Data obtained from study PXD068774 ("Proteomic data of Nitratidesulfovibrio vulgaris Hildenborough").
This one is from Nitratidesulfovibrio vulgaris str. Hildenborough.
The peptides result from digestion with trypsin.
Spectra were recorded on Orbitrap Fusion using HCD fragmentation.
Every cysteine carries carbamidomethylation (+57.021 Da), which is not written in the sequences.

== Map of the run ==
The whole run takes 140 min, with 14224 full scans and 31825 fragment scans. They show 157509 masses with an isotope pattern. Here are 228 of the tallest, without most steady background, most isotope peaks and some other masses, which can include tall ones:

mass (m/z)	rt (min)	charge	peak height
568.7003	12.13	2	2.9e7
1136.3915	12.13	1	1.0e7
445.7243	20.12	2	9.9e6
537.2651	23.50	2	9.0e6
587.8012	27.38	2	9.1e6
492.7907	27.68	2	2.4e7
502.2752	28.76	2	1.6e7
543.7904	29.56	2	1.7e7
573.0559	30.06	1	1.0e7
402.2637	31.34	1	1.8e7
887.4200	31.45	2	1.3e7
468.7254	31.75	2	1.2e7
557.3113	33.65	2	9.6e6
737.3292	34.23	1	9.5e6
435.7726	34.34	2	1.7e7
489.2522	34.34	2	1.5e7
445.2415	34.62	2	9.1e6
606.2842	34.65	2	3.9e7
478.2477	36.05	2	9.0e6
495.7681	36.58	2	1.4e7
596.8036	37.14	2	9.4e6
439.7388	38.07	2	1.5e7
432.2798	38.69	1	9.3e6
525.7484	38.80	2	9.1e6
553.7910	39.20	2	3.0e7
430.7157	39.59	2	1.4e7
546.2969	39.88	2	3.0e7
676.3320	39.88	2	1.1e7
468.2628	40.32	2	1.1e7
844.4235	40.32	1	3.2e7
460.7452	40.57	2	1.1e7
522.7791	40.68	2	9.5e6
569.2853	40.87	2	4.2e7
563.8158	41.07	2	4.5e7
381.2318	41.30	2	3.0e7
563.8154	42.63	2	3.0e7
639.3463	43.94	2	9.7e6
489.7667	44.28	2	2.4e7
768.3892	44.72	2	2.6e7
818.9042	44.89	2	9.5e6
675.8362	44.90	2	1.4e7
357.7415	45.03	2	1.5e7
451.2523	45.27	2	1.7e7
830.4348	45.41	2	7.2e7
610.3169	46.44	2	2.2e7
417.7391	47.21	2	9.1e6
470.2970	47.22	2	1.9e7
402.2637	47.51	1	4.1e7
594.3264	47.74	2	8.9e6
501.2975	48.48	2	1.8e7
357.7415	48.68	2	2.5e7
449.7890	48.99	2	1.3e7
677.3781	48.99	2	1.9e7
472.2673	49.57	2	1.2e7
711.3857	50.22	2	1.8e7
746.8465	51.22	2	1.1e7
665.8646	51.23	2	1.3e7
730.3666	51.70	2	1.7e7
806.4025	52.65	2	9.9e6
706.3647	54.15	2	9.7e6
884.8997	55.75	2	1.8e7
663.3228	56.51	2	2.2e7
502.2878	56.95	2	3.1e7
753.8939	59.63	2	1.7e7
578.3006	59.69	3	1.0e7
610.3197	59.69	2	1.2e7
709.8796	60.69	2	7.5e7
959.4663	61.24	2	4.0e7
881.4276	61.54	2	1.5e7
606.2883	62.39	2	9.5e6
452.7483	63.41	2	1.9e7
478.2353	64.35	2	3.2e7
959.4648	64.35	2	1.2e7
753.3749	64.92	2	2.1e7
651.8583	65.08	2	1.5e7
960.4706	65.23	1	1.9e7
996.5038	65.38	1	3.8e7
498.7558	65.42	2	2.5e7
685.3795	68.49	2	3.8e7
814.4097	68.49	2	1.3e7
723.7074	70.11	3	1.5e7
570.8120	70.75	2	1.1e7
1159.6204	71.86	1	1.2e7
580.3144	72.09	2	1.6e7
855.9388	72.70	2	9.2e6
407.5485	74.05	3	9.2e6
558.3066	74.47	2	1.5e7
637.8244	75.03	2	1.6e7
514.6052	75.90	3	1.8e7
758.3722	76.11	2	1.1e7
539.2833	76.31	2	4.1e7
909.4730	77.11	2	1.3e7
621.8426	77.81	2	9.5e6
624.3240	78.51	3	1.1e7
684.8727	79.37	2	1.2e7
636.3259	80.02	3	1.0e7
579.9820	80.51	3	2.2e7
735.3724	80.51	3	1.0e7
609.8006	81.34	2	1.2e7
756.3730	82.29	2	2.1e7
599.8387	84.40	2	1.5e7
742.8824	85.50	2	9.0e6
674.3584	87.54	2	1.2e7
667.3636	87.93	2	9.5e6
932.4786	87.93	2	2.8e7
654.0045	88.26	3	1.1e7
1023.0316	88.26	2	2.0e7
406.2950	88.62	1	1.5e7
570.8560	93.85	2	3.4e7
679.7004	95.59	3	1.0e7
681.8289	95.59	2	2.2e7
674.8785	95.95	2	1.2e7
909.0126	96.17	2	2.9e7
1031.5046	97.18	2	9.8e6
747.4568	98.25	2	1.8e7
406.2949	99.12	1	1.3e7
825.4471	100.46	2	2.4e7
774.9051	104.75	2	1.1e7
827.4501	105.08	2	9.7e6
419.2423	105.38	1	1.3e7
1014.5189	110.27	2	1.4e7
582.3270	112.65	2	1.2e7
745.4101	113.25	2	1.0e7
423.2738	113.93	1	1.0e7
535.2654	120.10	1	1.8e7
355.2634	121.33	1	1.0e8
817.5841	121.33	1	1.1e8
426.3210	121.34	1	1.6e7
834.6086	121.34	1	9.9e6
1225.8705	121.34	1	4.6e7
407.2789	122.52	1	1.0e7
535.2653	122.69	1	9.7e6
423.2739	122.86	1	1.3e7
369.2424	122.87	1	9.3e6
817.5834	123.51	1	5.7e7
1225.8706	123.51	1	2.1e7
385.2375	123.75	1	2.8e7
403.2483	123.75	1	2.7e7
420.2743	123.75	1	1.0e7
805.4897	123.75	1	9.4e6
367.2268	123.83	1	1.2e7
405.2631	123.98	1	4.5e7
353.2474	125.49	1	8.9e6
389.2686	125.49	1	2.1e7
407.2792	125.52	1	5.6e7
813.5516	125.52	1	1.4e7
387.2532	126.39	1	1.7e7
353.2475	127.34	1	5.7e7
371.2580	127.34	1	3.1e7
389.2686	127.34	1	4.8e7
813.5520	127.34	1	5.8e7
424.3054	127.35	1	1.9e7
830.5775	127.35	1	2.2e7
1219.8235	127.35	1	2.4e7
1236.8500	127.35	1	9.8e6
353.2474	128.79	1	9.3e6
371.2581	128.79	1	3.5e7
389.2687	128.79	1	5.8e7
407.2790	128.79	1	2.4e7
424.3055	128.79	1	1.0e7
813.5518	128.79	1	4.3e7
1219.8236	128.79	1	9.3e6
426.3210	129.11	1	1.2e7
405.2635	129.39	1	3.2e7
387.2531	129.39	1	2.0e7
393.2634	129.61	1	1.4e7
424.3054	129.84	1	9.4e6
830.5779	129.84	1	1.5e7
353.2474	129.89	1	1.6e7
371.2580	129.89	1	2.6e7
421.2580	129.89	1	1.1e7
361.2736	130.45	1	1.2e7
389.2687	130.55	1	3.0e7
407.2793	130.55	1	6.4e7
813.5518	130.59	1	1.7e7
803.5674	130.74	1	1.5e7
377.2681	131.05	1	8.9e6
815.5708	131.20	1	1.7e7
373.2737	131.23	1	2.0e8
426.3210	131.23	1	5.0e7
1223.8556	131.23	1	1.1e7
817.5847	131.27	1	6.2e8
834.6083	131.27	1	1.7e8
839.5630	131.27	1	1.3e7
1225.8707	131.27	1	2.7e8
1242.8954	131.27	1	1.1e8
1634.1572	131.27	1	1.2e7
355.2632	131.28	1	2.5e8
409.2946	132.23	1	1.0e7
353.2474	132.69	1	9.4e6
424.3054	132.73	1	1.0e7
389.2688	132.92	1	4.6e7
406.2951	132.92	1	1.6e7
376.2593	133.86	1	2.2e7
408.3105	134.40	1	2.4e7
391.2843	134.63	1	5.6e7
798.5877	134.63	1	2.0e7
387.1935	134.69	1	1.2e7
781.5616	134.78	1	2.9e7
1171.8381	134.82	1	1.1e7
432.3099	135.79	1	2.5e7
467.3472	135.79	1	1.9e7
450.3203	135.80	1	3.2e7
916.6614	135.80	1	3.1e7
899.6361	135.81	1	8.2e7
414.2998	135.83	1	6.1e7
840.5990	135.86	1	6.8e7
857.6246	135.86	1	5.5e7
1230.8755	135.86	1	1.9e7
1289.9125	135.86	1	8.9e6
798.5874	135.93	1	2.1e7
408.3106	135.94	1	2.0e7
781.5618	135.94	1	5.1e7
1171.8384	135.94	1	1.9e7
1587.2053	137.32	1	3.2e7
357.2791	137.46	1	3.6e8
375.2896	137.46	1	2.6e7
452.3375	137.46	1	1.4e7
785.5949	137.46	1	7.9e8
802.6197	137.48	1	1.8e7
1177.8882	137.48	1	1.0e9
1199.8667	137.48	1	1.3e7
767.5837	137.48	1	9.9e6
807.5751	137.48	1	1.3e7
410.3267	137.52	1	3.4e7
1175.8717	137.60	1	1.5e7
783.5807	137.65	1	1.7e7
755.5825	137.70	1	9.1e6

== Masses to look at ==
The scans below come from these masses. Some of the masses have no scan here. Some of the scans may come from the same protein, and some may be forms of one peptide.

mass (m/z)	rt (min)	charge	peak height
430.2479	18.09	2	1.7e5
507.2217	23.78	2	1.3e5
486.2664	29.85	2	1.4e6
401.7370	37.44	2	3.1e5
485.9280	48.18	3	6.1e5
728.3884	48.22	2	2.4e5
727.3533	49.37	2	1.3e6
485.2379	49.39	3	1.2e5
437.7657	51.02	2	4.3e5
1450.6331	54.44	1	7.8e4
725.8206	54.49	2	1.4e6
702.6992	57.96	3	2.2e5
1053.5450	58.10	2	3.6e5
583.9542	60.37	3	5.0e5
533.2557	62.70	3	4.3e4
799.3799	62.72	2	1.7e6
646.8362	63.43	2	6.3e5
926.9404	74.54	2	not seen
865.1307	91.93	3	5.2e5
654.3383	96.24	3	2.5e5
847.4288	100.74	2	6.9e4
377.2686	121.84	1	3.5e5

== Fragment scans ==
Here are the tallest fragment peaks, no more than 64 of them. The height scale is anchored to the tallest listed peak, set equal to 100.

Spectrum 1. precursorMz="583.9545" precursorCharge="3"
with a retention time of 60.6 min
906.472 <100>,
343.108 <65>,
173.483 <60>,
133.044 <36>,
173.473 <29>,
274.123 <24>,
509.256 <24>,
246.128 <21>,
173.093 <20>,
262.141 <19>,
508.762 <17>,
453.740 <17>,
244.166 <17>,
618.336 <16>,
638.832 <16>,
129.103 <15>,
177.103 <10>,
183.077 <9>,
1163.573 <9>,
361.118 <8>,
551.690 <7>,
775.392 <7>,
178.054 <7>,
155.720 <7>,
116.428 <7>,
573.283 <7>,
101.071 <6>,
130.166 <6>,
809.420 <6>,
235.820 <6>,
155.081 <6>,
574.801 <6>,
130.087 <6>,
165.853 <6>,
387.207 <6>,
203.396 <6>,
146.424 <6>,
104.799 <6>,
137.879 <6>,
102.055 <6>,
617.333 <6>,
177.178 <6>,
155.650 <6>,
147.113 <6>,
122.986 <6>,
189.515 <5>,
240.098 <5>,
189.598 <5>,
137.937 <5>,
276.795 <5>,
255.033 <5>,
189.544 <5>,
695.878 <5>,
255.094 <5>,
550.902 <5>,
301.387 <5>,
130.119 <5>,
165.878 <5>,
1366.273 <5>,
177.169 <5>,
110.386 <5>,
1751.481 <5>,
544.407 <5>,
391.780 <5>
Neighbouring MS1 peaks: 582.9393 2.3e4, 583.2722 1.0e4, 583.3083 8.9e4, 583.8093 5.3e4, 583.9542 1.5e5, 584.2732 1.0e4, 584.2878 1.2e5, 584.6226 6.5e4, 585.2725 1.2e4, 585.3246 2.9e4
Fragment ions: 101.071: immonium Q, 102.055: a1, 129.103: y1-H2O, 130.087: y1-NH3, 133.044: immonium C(cam), 147.113: y1, 173.093: a2, 183.077: b2-H2O, 246.128: int. CL-CO, 262.141: y2, 274.123: int. CL, 343.108: b3-H2O, 361.118: b3, 387.207: int. CLL, 453.740: y7^2+, 508.762: y8-H2O^2+, 509.256: y8-NH3^2+, 573.283: y9-H2O^2+, 638.832: y10^2+, 775.392: y12^2+, 809.420: y6, 906.472: y7, 1163.573: y9
Candidate peptides:
- EACLLEQPYIRDDK: firm
Protein: Elongation factor Ts (tsf, Q72DQ6)

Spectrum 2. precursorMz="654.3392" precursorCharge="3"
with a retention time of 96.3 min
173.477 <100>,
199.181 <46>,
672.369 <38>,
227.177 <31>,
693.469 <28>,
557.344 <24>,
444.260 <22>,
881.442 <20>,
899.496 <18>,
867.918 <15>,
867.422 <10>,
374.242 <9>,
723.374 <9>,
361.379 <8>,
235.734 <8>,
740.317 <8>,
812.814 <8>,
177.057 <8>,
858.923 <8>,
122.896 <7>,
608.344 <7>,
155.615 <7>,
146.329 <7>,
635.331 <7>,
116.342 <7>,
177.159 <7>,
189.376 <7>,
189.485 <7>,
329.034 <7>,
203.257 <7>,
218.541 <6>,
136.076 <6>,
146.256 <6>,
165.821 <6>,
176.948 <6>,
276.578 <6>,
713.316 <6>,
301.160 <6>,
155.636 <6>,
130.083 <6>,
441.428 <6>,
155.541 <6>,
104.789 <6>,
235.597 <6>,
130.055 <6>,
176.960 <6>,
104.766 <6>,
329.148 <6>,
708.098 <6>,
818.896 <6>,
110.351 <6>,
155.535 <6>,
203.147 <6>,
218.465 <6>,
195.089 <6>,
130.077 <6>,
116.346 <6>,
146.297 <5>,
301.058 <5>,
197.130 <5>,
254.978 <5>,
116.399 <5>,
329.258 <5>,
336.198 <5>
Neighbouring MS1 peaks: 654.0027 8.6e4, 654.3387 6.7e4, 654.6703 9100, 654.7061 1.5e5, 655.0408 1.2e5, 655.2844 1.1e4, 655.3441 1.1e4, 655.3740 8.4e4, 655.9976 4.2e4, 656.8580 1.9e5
Fragment ions: no ion series assigned
Candidate peptides: no peptide assigned
Some peaks fit a peptide that may have been co-isolated: KLGVPVVPGSEGAVDIPTAR/3 at m/z 654.71, with 444.260: y4, 557.344: y5, 672.369: y6, 693.469: b7, 899.496: y9

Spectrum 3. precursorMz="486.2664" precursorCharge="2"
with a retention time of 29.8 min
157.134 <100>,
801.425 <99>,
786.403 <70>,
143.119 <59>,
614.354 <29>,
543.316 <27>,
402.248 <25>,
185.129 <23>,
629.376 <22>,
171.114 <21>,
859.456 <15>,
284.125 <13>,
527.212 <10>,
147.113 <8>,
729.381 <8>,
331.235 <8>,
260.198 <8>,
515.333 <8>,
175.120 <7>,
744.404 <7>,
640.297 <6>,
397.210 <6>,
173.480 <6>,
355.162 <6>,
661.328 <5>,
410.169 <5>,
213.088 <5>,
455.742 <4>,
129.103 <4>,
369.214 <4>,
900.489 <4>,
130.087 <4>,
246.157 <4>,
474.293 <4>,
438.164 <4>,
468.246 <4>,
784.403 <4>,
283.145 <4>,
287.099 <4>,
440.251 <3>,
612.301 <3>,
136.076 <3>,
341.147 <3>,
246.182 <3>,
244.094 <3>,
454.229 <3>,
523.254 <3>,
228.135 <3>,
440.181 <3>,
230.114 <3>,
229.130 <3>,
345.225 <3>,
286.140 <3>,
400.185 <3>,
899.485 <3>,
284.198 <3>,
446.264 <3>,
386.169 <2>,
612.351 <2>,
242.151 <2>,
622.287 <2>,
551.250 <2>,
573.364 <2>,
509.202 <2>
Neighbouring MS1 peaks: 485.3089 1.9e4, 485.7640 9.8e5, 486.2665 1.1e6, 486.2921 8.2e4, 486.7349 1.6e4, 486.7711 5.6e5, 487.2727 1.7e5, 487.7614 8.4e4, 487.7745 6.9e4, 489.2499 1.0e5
Fragment ions: 143.119: a2, 171.114: b2, 175.120: y1, 228.135: b3, 229.130: y2-NH3, 246.157: y2, 287.099: int. GDN, 345.225: y3, 386.169: int. VGDN, 400.185: int. GDNL, 402.248: y4, 440.181: b5-NH3, 515.333: y5, 612.351: y6-NH3, 629.376: y6, 744.404: y7, 784.403: y8-NH3, 801.425: y8, 900.489: y9
Candidate peptides:
- AVGDNLGVAR: firm
Protein: Elongation factor Ts (tsf, Q72DQ6)
Probably co-isolated: ALGDAPDAIK/2 at m/z 485.76, with 147.113: y1, 185.129: b2, 242.151: b3, 260.198: y2, 331.235: y3, 446.264: y4, 543.316: y5, 614.354: y6, 640.297: b7, 729.381: y7, 786.403: y8, 899.485: y9

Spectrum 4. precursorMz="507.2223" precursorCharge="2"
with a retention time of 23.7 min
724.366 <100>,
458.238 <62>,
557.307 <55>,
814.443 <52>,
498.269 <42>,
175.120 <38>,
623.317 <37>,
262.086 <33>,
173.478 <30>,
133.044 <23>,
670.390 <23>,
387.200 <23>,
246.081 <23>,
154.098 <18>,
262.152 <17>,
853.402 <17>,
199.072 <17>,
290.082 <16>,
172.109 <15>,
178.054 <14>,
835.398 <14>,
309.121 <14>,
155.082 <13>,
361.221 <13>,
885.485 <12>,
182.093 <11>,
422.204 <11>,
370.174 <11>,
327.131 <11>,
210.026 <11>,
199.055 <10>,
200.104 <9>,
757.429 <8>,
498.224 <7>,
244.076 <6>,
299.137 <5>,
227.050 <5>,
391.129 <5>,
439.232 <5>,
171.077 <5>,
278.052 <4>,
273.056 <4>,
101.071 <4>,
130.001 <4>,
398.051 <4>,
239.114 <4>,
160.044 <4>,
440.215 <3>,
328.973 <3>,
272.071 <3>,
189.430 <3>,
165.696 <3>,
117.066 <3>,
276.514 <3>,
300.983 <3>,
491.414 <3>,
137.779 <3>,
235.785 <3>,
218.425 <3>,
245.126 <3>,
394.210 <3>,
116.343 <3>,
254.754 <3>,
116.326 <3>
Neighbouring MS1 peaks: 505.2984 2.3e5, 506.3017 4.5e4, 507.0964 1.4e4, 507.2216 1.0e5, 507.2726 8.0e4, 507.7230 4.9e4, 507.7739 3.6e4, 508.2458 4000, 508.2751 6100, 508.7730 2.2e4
Fragment ions: 133.044: a1, 175.120: y1, 245.126: y2-NH3, 262.086: a2, 262.152: y2, 272.071: b2-H2O, 290.082: b2, 361.221: y3, 391.129: b3, 498.224: p-H2O^2+, 623.317: y5, 724.366: y6, 835.398: y7-H2O, 853.402: y7
Candidate peptides:
- CETDFVSR: firm
Protein: Elongation factor Ts (tsf, Q72DQ6)

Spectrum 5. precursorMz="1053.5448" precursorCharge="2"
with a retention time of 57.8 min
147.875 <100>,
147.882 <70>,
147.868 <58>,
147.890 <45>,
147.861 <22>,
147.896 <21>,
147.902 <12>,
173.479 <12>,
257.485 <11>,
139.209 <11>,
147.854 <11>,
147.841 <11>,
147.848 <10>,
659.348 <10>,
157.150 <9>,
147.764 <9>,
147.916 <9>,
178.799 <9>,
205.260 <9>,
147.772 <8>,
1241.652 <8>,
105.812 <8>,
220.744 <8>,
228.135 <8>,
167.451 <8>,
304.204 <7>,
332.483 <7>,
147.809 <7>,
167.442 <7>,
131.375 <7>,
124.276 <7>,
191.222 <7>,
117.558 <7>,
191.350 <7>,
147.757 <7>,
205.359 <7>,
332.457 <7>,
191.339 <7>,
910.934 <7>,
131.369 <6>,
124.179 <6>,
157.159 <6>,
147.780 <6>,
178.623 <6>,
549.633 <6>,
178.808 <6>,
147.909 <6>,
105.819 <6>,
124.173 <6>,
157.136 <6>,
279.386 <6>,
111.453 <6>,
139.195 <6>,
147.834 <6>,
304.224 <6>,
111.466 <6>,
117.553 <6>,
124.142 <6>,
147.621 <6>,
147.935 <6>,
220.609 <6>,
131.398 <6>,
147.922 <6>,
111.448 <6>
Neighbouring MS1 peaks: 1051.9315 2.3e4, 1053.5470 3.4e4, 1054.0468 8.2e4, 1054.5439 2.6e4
Fragment ions: 228.135: b2, 659.348: y6, 1241.652: y12
Candidate peptides:
- LNPAPVDASPVTGLDGQAVER: tentative
Protein: Uncharacterized protein (DVU_2120, Q72A77), if the peptide is right

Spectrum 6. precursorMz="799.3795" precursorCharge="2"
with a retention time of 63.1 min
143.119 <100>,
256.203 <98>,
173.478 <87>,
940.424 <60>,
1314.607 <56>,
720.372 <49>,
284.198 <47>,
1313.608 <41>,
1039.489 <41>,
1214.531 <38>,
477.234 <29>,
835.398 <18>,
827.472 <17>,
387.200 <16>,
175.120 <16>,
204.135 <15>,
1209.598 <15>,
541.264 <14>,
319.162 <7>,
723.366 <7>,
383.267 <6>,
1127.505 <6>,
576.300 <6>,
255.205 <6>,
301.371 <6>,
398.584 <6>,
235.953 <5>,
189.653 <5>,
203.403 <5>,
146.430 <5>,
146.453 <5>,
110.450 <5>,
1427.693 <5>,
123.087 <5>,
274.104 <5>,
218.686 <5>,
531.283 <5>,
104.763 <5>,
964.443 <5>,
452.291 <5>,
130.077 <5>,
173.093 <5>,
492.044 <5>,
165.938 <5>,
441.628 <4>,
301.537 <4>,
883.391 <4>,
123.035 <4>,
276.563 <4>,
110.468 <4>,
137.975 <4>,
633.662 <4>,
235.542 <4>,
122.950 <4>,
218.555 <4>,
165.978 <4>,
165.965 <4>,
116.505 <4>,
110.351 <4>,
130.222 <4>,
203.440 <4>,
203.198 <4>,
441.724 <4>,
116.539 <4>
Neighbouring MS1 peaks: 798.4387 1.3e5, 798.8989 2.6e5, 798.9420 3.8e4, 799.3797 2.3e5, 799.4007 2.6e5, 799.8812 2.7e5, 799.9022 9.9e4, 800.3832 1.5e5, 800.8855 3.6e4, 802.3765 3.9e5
Fragment ions: 173.093: b2, 204.135: y2, 274.104: int. SEG, 319.162: y3, 477.234: y5, 541.264: b6-H2O, 576.300: y6, 723.366: y7, 883.391: y8, 940.424: y9, 1039.489: y10, 1209.598: y12
Candidate peptides:
- ATSEGLVGCFVSADGK: firm
Protein: Elongation factor Ts (tsf, Q72DQ6)

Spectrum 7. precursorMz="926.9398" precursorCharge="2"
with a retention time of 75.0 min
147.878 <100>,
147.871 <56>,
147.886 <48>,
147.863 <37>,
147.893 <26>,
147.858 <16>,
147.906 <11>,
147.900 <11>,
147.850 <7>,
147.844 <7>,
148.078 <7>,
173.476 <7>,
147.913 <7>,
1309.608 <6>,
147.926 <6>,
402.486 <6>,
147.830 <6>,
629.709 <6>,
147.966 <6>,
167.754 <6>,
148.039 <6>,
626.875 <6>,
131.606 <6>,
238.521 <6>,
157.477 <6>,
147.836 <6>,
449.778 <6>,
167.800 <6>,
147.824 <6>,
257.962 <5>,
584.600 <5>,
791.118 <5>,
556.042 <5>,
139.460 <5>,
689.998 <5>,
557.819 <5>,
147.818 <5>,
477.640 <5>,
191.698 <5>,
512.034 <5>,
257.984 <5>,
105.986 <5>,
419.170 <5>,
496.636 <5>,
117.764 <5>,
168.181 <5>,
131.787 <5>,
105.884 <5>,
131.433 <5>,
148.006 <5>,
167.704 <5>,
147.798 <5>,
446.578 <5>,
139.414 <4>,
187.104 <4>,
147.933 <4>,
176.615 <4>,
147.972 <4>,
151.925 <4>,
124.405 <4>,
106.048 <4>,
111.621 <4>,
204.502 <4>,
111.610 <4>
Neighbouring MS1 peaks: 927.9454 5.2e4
Fragment ions: 419.170: y4
Candidate peptides:
- FVRFQLGEDAAAEEAAE: tentative
Protein: Elongation factor Ts (tsf, Q72DQ6), if the peptide is right

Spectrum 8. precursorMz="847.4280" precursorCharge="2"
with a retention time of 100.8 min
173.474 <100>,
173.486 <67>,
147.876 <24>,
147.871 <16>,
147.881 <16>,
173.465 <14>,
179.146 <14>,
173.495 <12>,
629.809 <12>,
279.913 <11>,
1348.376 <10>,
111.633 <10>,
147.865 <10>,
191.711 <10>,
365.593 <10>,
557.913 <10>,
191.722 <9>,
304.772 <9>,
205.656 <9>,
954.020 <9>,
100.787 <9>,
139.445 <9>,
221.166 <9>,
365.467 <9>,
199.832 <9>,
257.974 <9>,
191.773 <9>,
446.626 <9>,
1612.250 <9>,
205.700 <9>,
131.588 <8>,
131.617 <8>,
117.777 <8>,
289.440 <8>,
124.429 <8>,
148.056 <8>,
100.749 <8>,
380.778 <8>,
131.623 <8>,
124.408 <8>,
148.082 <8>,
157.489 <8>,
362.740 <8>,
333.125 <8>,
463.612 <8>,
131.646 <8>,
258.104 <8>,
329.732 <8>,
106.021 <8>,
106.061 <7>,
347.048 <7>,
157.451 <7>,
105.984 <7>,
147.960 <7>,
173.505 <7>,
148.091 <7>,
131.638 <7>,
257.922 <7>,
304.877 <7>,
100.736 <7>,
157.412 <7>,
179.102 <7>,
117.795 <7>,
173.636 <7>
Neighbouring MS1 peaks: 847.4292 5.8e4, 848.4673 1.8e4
Fragment ions: no ion series assigned
Candidate peptides: not identified

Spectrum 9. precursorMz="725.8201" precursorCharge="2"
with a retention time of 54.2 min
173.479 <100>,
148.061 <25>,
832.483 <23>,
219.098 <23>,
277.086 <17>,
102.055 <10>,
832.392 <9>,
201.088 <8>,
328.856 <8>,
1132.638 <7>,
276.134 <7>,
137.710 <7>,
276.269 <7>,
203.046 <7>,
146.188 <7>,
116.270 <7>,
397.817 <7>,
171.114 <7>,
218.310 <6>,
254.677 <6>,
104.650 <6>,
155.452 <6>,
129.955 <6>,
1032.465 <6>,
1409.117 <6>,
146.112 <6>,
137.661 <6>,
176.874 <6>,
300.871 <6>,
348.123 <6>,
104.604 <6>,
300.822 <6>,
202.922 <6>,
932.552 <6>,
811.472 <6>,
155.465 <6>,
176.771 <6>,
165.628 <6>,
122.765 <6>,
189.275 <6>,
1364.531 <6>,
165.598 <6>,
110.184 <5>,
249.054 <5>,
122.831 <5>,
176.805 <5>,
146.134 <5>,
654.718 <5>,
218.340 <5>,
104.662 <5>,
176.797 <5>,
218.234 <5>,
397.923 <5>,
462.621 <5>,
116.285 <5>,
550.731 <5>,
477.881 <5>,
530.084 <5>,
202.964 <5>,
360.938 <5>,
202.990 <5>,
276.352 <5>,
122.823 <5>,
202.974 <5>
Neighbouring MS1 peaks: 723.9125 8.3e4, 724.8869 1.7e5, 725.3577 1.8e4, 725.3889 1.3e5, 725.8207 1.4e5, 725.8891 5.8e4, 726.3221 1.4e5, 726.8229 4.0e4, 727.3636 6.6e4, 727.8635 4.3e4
Fragment ions: 102.055: immonium E, 148.061: y1, 201.088: y2-H2O, 219.098: y2, 276.134: b2, 832.392: b8, 1032.465: b10
Candidate peptides:
- FQLGEDAAAEEAAE: good
Protein: Elongation factor Ts (tsf, Q72DQ6)

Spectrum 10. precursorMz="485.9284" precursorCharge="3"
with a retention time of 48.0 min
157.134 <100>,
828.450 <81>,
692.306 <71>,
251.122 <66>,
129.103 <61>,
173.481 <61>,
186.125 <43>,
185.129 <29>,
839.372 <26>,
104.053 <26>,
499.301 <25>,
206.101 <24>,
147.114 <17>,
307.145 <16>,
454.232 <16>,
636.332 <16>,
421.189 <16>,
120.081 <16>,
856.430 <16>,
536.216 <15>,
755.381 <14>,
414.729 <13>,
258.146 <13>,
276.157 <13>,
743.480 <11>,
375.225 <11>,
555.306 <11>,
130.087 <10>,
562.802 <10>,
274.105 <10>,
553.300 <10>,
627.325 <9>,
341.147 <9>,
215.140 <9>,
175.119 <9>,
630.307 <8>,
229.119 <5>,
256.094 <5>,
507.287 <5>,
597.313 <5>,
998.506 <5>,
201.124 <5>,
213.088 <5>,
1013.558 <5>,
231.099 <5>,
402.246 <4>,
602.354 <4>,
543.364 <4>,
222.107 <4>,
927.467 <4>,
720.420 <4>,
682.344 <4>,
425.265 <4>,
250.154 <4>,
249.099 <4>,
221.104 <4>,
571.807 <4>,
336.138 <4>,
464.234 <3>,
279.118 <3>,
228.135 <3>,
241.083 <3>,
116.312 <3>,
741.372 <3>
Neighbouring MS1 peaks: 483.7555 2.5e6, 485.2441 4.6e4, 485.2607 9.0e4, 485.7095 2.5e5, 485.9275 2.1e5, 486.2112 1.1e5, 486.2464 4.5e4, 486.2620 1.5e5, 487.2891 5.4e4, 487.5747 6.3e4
Fragment ions: 129.103: y1-H2O, 130.087: y1-NH3, 147.114: y1, 157.134: a2, 185.129: b2, 258.146: y2-H2O, 276.157: y2, 341.147: int. PEN, 375.225: y3, 414.729: y7^2+, 454.232: int. PENI, 507.287: y9^2+, 553.300: int. PENIV, 562.802: y10-H2O^2+, 571.807: y10^2+, 602.354: y5, 627.325: y11-H2O^2+, 636.332: y11^2+, 682.344: int. PENIVE, 828.450: y7, 1013.558: y9
Candidate peptides:
- ALEEGKPENIVEK: firm
Protein: Elongation factor Ts (tsf, Q72DQ6)
Probably co-isolated: MFGVDNCK/2 at m/z 485.71, with 279.118: b2, 307.145: y2, 336.138: b3, 421.189: y3, 536.216: y4, 692.306: y6, 839.372: y7

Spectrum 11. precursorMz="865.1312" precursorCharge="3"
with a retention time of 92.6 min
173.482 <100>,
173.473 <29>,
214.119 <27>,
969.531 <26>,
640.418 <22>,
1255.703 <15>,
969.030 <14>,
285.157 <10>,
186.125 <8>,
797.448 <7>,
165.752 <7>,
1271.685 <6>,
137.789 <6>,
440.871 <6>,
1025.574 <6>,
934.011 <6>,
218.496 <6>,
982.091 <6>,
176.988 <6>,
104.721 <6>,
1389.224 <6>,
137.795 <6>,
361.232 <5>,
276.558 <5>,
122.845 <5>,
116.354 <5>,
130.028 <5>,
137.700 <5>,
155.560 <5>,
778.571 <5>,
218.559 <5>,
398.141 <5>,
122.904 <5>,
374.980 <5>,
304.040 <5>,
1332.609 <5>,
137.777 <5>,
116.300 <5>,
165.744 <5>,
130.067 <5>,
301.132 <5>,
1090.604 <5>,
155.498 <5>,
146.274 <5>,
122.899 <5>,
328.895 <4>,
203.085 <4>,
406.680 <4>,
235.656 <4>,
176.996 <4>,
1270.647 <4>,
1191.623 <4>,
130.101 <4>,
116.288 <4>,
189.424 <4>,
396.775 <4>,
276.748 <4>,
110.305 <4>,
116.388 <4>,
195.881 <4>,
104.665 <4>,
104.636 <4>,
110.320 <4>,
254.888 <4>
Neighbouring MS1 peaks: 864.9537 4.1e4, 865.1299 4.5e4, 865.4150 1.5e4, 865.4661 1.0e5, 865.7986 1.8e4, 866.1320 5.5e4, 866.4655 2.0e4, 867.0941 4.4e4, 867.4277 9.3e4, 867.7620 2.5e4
Fragment ions: 186.125: a2, 214.119: b2, 285.157: b3, 640.418: y6, 797.448: y16^2+, 969.030: y20^2+, 969.531: y20^2+ iso1, 1025.574: y21^2+, 1255.703: y12
Candidate peptides:
- NVAMQIAASNPAAVSADKVDPALIAR: good
Protein: Elongation factor Ts (tsf, Q72DQ6)

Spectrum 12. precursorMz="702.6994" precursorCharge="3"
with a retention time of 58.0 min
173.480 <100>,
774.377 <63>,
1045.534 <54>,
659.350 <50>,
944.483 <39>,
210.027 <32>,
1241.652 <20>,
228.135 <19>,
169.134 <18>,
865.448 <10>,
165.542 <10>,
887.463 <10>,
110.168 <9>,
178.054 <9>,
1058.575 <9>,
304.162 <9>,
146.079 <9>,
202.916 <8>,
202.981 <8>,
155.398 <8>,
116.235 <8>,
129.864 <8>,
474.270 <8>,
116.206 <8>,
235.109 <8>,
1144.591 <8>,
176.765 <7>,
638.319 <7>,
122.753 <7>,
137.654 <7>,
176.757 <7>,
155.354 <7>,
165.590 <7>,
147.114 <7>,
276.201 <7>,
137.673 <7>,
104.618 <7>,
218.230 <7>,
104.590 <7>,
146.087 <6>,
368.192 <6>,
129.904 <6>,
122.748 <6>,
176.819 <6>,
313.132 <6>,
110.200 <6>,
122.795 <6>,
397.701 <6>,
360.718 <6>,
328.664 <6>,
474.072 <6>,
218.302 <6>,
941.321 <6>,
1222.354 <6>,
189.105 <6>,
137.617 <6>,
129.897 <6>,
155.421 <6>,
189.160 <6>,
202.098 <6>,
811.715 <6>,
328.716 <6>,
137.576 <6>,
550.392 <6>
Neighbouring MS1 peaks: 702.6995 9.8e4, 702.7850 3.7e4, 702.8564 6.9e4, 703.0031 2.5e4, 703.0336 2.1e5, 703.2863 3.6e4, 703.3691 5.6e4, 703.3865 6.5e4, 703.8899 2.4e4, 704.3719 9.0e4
Fragment ions: 228.135: b2, 304.162: y2, 474.270: y4, 659.350: y6, 774.377: y7, 865.448: b9, 887.463: y8, 944.483: y9, 1045.534: y10, 1144.591: y11, 1241.652: y12
Candidate peptides:
- LNPAPVDASPVTGLDGQAVER: firm
Protein: Uncharacterized protein (DVU_2120, Q72A77)

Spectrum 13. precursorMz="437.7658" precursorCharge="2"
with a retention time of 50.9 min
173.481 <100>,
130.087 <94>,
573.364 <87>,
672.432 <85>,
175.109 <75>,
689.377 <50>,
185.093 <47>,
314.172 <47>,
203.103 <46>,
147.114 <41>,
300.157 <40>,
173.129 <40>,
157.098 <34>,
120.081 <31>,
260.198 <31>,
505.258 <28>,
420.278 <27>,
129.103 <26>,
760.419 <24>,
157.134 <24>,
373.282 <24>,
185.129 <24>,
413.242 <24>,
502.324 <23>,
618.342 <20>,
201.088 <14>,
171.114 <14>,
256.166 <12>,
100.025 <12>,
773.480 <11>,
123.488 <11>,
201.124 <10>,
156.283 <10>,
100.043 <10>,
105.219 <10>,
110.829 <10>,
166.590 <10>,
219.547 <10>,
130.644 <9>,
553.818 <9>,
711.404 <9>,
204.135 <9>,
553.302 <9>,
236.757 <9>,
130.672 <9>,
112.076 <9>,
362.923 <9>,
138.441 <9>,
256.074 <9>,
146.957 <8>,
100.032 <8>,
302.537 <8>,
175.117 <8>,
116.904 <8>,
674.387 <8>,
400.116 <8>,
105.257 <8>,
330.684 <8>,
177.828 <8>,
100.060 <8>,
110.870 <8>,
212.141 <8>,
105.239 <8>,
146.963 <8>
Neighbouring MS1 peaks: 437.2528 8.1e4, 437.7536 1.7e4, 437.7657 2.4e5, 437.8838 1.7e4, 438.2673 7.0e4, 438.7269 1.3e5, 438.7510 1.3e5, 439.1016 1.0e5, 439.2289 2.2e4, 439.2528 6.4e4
Fragment ions: 129.103: y1-H2O, 130.087: y1-NH3, 147.114: y1, 175.109: a2, 185.093: b2-H2O, 203.103: b2, 260.198: y2, 300.157: int. VAE, 314.172: int. AEL, 373.282: y3, 413.242: int. VAEL, 502.324: y4, 573.364: y5, 672.432: y6, 773.480: y7
Candidate peptides:
- TTVAELLK: firm
Protein: Elongation factor Ts (tsf, Q72DQ6)
Probably co-isolated: LAALCGLR/2 at m/z 437.25, with 185.129: b2, 256.166: b3, 505.258: y4, 618.342: y5, 689.377: y6, 760.419: y7

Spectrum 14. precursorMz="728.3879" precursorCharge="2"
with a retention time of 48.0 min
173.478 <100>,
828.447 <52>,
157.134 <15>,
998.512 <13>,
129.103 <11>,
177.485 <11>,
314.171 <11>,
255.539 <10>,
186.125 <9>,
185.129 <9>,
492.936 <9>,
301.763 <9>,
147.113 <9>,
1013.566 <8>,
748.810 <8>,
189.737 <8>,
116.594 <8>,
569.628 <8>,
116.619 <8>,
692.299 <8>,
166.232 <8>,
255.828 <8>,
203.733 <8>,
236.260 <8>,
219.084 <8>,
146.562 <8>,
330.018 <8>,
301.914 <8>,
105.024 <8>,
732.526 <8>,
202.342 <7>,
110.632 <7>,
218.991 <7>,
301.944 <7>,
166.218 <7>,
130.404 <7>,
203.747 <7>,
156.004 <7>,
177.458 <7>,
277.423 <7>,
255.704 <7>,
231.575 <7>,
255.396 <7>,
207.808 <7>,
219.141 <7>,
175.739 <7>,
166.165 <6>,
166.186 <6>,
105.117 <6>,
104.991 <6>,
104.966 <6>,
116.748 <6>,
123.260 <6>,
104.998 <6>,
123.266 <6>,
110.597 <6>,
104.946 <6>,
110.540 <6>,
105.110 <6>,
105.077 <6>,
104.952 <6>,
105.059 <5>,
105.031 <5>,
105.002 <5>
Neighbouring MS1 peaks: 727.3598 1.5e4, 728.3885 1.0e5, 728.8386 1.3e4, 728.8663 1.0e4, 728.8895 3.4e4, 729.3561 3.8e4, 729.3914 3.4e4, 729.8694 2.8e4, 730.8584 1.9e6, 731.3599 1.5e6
The same neutral mass as scan 10, in a different charge state and at about the same time. Recurring here: that scan's b2, y1, y7 and y9.
Fragment ions: 129.103: y1-H2O, 147.113: y1, 157.134: a2, 185.129: b2, 314.171: b3, 828.447: y7, 1013.566: y9
Candidate peptides:
- ALEEGKPENIVEK: good
Protein: Elongation factor Ts (tsf, Q72DQ6)

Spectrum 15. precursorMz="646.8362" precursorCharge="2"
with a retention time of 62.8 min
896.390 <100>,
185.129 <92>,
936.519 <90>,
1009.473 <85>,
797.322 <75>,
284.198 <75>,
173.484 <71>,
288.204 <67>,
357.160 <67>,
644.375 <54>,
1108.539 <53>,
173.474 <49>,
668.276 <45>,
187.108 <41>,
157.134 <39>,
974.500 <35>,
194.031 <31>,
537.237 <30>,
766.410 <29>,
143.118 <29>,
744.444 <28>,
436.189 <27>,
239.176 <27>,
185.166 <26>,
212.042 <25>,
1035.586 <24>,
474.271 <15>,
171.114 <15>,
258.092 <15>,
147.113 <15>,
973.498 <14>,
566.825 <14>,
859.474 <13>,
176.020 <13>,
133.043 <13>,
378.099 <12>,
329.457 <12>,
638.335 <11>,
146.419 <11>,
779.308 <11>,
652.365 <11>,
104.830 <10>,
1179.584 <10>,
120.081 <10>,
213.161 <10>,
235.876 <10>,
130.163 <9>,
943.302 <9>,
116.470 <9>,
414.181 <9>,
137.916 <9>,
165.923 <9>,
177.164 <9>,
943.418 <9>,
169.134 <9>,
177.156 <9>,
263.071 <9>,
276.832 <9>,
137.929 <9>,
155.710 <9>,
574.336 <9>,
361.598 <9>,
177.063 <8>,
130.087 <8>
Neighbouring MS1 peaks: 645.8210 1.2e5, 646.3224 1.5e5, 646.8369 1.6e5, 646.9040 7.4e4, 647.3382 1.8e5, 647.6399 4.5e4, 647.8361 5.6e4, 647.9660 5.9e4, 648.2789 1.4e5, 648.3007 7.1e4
Fragment ions: 130.087: y1-NH3, 133.043: immonium C(cam), 147.113: y1, 157.134: a2, 185.129: b2, 284.198: b3, 436.189: y3, 537.237: y4, 668.276: y5, 779.308: y6-H2O, 797.322: y6, 896.390: y7, 1009.473: y8, 1108.539: y9, 1179.584: y10
Candidate peptides:
- IAVLVEMTCEK: firm
Protein: Elongation factor Ts (tsf, Q72DQ6)

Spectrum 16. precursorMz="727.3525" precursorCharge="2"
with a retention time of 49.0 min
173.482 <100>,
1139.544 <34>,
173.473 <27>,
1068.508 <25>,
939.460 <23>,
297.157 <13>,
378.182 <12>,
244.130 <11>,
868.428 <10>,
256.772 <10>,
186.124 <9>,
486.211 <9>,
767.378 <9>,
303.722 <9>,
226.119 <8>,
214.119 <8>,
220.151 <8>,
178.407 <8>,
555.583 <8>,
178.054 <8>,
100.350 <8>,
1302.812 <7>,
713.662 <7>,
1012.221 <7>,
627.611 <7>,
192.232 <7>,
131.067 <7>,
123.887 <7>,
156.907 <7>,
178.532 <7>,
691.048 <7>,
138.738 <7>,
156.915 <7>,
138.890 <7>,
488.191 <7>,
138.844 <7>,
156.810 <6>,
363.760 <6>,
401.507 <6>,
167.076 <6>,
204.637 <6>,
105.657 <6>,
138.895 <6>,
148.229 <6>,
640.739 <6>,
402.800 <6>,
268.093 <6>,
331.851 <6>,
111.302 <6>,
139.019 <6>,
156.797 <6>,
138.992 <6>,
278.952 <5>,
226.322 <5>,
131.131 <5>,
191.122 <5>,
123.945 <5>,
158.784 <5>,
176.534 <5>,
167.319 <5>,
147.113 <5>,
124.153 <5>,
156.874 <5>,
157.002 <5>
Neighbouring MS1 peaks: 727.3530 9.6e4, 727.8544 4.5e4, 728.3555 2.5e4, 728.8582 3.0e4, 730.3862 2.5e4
Fragment ions: 147.113: y1, 226.119: b3-H2O, 244.130: b3, 297.157: b4-H2O, 378.182: y3, 767.378: y6, 868.428: y7, 939.460: y8, 1068.508: y9, 1139.544: y10
Candidate peptides:
- AATAAEATFLECAK: firm
Protein: Elongation factor Ts (tsf, Q72DQ6)

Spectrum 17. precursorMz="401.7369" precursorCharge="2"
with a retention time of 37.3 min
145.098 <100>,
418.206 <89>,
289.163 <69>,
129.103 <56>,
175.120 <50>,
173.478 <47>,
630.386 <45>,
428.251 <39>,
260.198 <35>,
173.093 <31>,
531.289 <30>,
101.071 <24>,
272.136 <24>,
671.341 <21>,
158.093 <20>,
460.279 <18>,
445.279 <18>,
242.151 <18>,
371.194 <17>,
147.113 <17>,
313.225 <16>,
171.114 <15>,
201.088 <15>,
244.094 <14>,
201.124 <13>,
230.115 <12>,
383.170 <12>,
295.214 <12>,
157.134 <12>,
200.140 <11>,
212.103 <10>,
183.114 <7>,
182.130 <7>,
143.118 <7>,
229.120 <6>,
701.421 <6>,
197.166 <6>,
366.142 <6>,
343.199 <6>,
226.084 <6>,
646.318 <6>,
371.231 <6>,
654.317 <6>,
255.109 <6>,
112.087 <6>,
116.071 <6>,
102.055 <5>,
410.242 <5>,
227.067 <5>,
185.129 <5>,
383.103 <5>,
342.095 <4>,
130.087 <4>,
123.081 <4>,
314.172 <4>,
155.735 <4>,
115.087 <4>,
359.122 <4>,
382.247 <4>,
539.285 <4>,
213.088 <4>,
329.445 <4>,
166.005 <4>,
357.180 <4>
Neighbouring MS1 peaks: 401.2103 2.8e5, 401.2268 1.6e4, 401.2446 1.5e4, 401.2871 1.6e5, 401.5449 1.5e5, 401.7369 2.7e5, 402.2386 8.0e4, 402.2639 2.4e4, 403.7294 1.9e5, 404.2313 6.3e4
Fragment ions: 102.055: immonium E, 129.103: y1-H2O, 130.087: y1-NH3, 145.098: a2, 147.113: y1, 173.093: b2, 212.103: b3-H2O, 230.115: b3, 242.151: int. AGL, 260.198: y2, 314.172: int. LAE, 343.199: b4, 371.194: int. GLAE, 371.231: y3-H2O, 460.279: y4, 630.386: y6, 701.421: y7
Candidate peptides:
- TAGLAELK: firm
Protein: Elongation factor Ts (tsf, Q72DQ6)
Probably co-isolated: KALDQDIENR/3 at m/z 401.21, with 175.120: y1, 200.140: b2, 289.163: y2, 313.225: b3, 418.206: y3, 428.251: b4, 531.289: y4, 646.318: y5, 671.341: b6

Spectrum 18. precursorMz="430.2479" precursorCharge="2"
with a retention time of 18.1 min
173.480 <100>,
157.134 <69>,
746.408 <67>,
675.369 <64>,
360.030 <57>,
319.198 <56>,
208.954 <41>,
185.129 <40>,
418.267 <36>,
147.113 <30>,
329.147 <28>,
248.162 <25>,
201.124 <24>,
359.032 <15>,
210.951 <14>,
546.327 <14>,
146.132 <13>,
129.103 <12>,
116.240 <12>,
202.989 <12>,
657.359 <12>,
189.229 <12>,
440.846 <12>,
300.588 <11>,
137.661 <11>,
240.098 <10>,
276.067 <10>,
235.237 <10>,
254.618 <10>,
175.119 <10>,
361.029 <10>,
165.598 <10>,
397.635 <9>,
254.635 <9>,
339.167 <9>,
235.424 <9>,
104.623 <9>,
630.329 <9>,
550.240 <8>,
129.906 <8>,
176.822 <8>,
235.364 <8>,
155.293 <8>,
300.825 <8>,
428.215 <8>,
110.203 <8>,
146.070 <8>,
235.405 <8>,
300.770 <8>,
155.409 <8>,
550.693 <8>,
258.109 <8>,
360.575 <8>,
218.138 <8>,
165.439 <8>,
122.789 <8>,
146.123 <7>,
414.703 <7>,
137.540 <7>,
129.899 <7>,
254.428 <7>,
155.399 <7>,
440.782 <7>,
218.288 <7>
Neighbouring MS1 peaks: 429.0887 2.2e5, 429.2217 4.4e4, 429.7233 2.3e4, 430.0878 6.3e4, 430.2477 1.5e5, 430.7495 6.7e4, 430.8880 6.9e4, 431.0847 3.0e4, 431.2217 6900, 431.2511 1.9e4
Fragment ions: 129.103: y1-H2O, 147.113: y1, 157.134: a2, 185.129: b2, 201.124: y4-NH3^2+, 248.162: y2, 319.198: y3, 329.147: int. AEQ, 418.267: y4, 428.215: int. AEQV, 546.327: y5, 657.359: y6-H2O, 675.369: y6, 746.408: y7
Candidate peptides:
- LAEQVATK: firm
Protein: Elongation factor Ts (tsf, Q72DQ6)

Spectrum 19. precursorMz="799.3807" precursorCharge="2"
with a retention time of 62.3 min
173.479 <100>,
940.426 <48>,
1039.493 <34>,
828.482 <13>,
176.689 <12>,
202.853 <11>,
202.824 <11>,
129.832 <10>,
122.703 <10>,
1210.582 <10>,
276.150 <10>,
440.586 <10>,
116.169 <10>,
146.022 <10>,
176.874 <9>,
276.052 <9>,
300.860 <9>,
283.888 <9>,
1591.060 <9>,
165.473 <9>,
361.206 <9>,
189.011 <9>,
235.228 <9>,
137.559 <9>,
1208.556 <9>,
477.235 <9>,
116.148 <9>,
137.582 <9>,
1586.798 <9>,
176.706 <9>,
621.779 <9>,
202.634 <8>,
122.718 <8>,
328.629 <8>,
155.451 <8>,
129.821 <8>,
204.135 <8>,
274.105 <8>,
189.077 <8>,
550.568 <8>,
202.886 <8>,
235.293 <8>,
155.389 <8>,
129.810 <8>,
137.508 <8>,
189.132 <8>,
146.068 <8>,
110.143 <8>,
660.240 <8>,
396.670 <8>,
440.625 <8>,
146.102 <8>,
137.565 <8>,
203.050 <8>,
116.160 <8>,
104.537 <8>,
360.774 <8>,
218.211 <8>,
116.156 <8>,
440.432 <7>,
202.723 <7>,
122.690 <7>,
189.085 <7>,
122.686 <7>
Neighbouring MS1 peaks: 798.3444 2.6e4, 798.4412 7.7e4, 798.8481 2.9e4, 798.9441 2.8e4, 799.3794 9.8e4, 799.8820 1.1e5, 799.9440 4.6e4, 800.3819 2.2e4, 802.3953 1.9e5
Same precursor as scan 6. Recurring here: scan 6's y2, y5, y9 and y10.
Fragment ions: 204.135: y2, 477.235: y5, 940.426: y9, 1039.493: y10, 1208.556: b12
Candidate peptides:
- ATSEGLVGCFVSADGK: good
Protein: Elongation factor Ts (tsf, Q72DQ6)

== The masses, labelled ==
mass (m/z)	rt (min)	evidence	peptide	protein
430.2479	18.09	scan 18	LAEQVATK	tsf
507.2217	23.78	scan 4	CETDFVSR	tsf
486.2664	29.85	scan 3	AVGDNLGVAR	tsf
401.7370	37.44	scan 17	TAGLAELK	tsf
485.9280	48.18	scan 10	ALEEGKPENIVEK	tsf
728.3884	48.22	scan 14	ALEEGKPENIVEK	tsf
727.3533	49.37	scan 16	AATAAEATFLECAK	tsf
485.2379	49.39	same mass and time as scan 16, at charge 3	AATAAEATFLECAK	tsf
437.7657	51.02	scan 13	TTVAELLK	tsf
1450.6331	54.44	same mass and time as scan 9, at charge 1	FQLGEDAAAEEAAE	tsf
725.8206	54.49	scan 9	FQLGEDAAAEEAAE	tsf
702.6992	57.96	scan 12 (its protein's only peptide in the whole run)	LNPAPVDASPVTGLDGQAVER	Uncharacterized protein (Q72A77) (rests on one peptide)
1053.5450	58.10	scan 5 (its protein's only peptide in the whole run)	LNPAPVDASPVTGLDGQAVER (uncertain)	Uncharacterized protein (Q72A77), if the peptide is right (rests on one peptide)
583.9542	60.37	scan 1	EACLLEQPYIRDDK	tsf
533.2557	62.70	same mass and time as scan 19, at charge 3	ATSEGLVGCFVSADGK	tsf
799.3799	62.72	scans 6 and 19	ATSEGLVGCFVSADGK	tsf
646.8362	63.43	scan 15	IAVLVEMTCEK	tsf
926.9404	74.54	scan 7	FVRFQLGEDAAAEEAAE (uncertain)	tsf, if the peptide is right
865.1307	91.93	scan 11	NVAMQIAASNPAAVSADKVDPALIAR	tsf
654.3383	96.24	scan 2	unlabelled	-
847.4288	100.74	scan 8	unlabelled	-
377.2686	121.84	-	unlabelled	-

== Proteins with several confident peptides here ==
- Scans 1, 3, 4, 6, 9, 10, 11, 13, 14, 15, 16, 17, 18 and 19: 12 peptides of Elongation factor Ts (tsf, Q72DQ6). These scans cover residues 55-86, 97-104, 152-202, 211-223, 235-256, 261-270 and 274-287 of its 287 residues. Scan 7 may belong here too.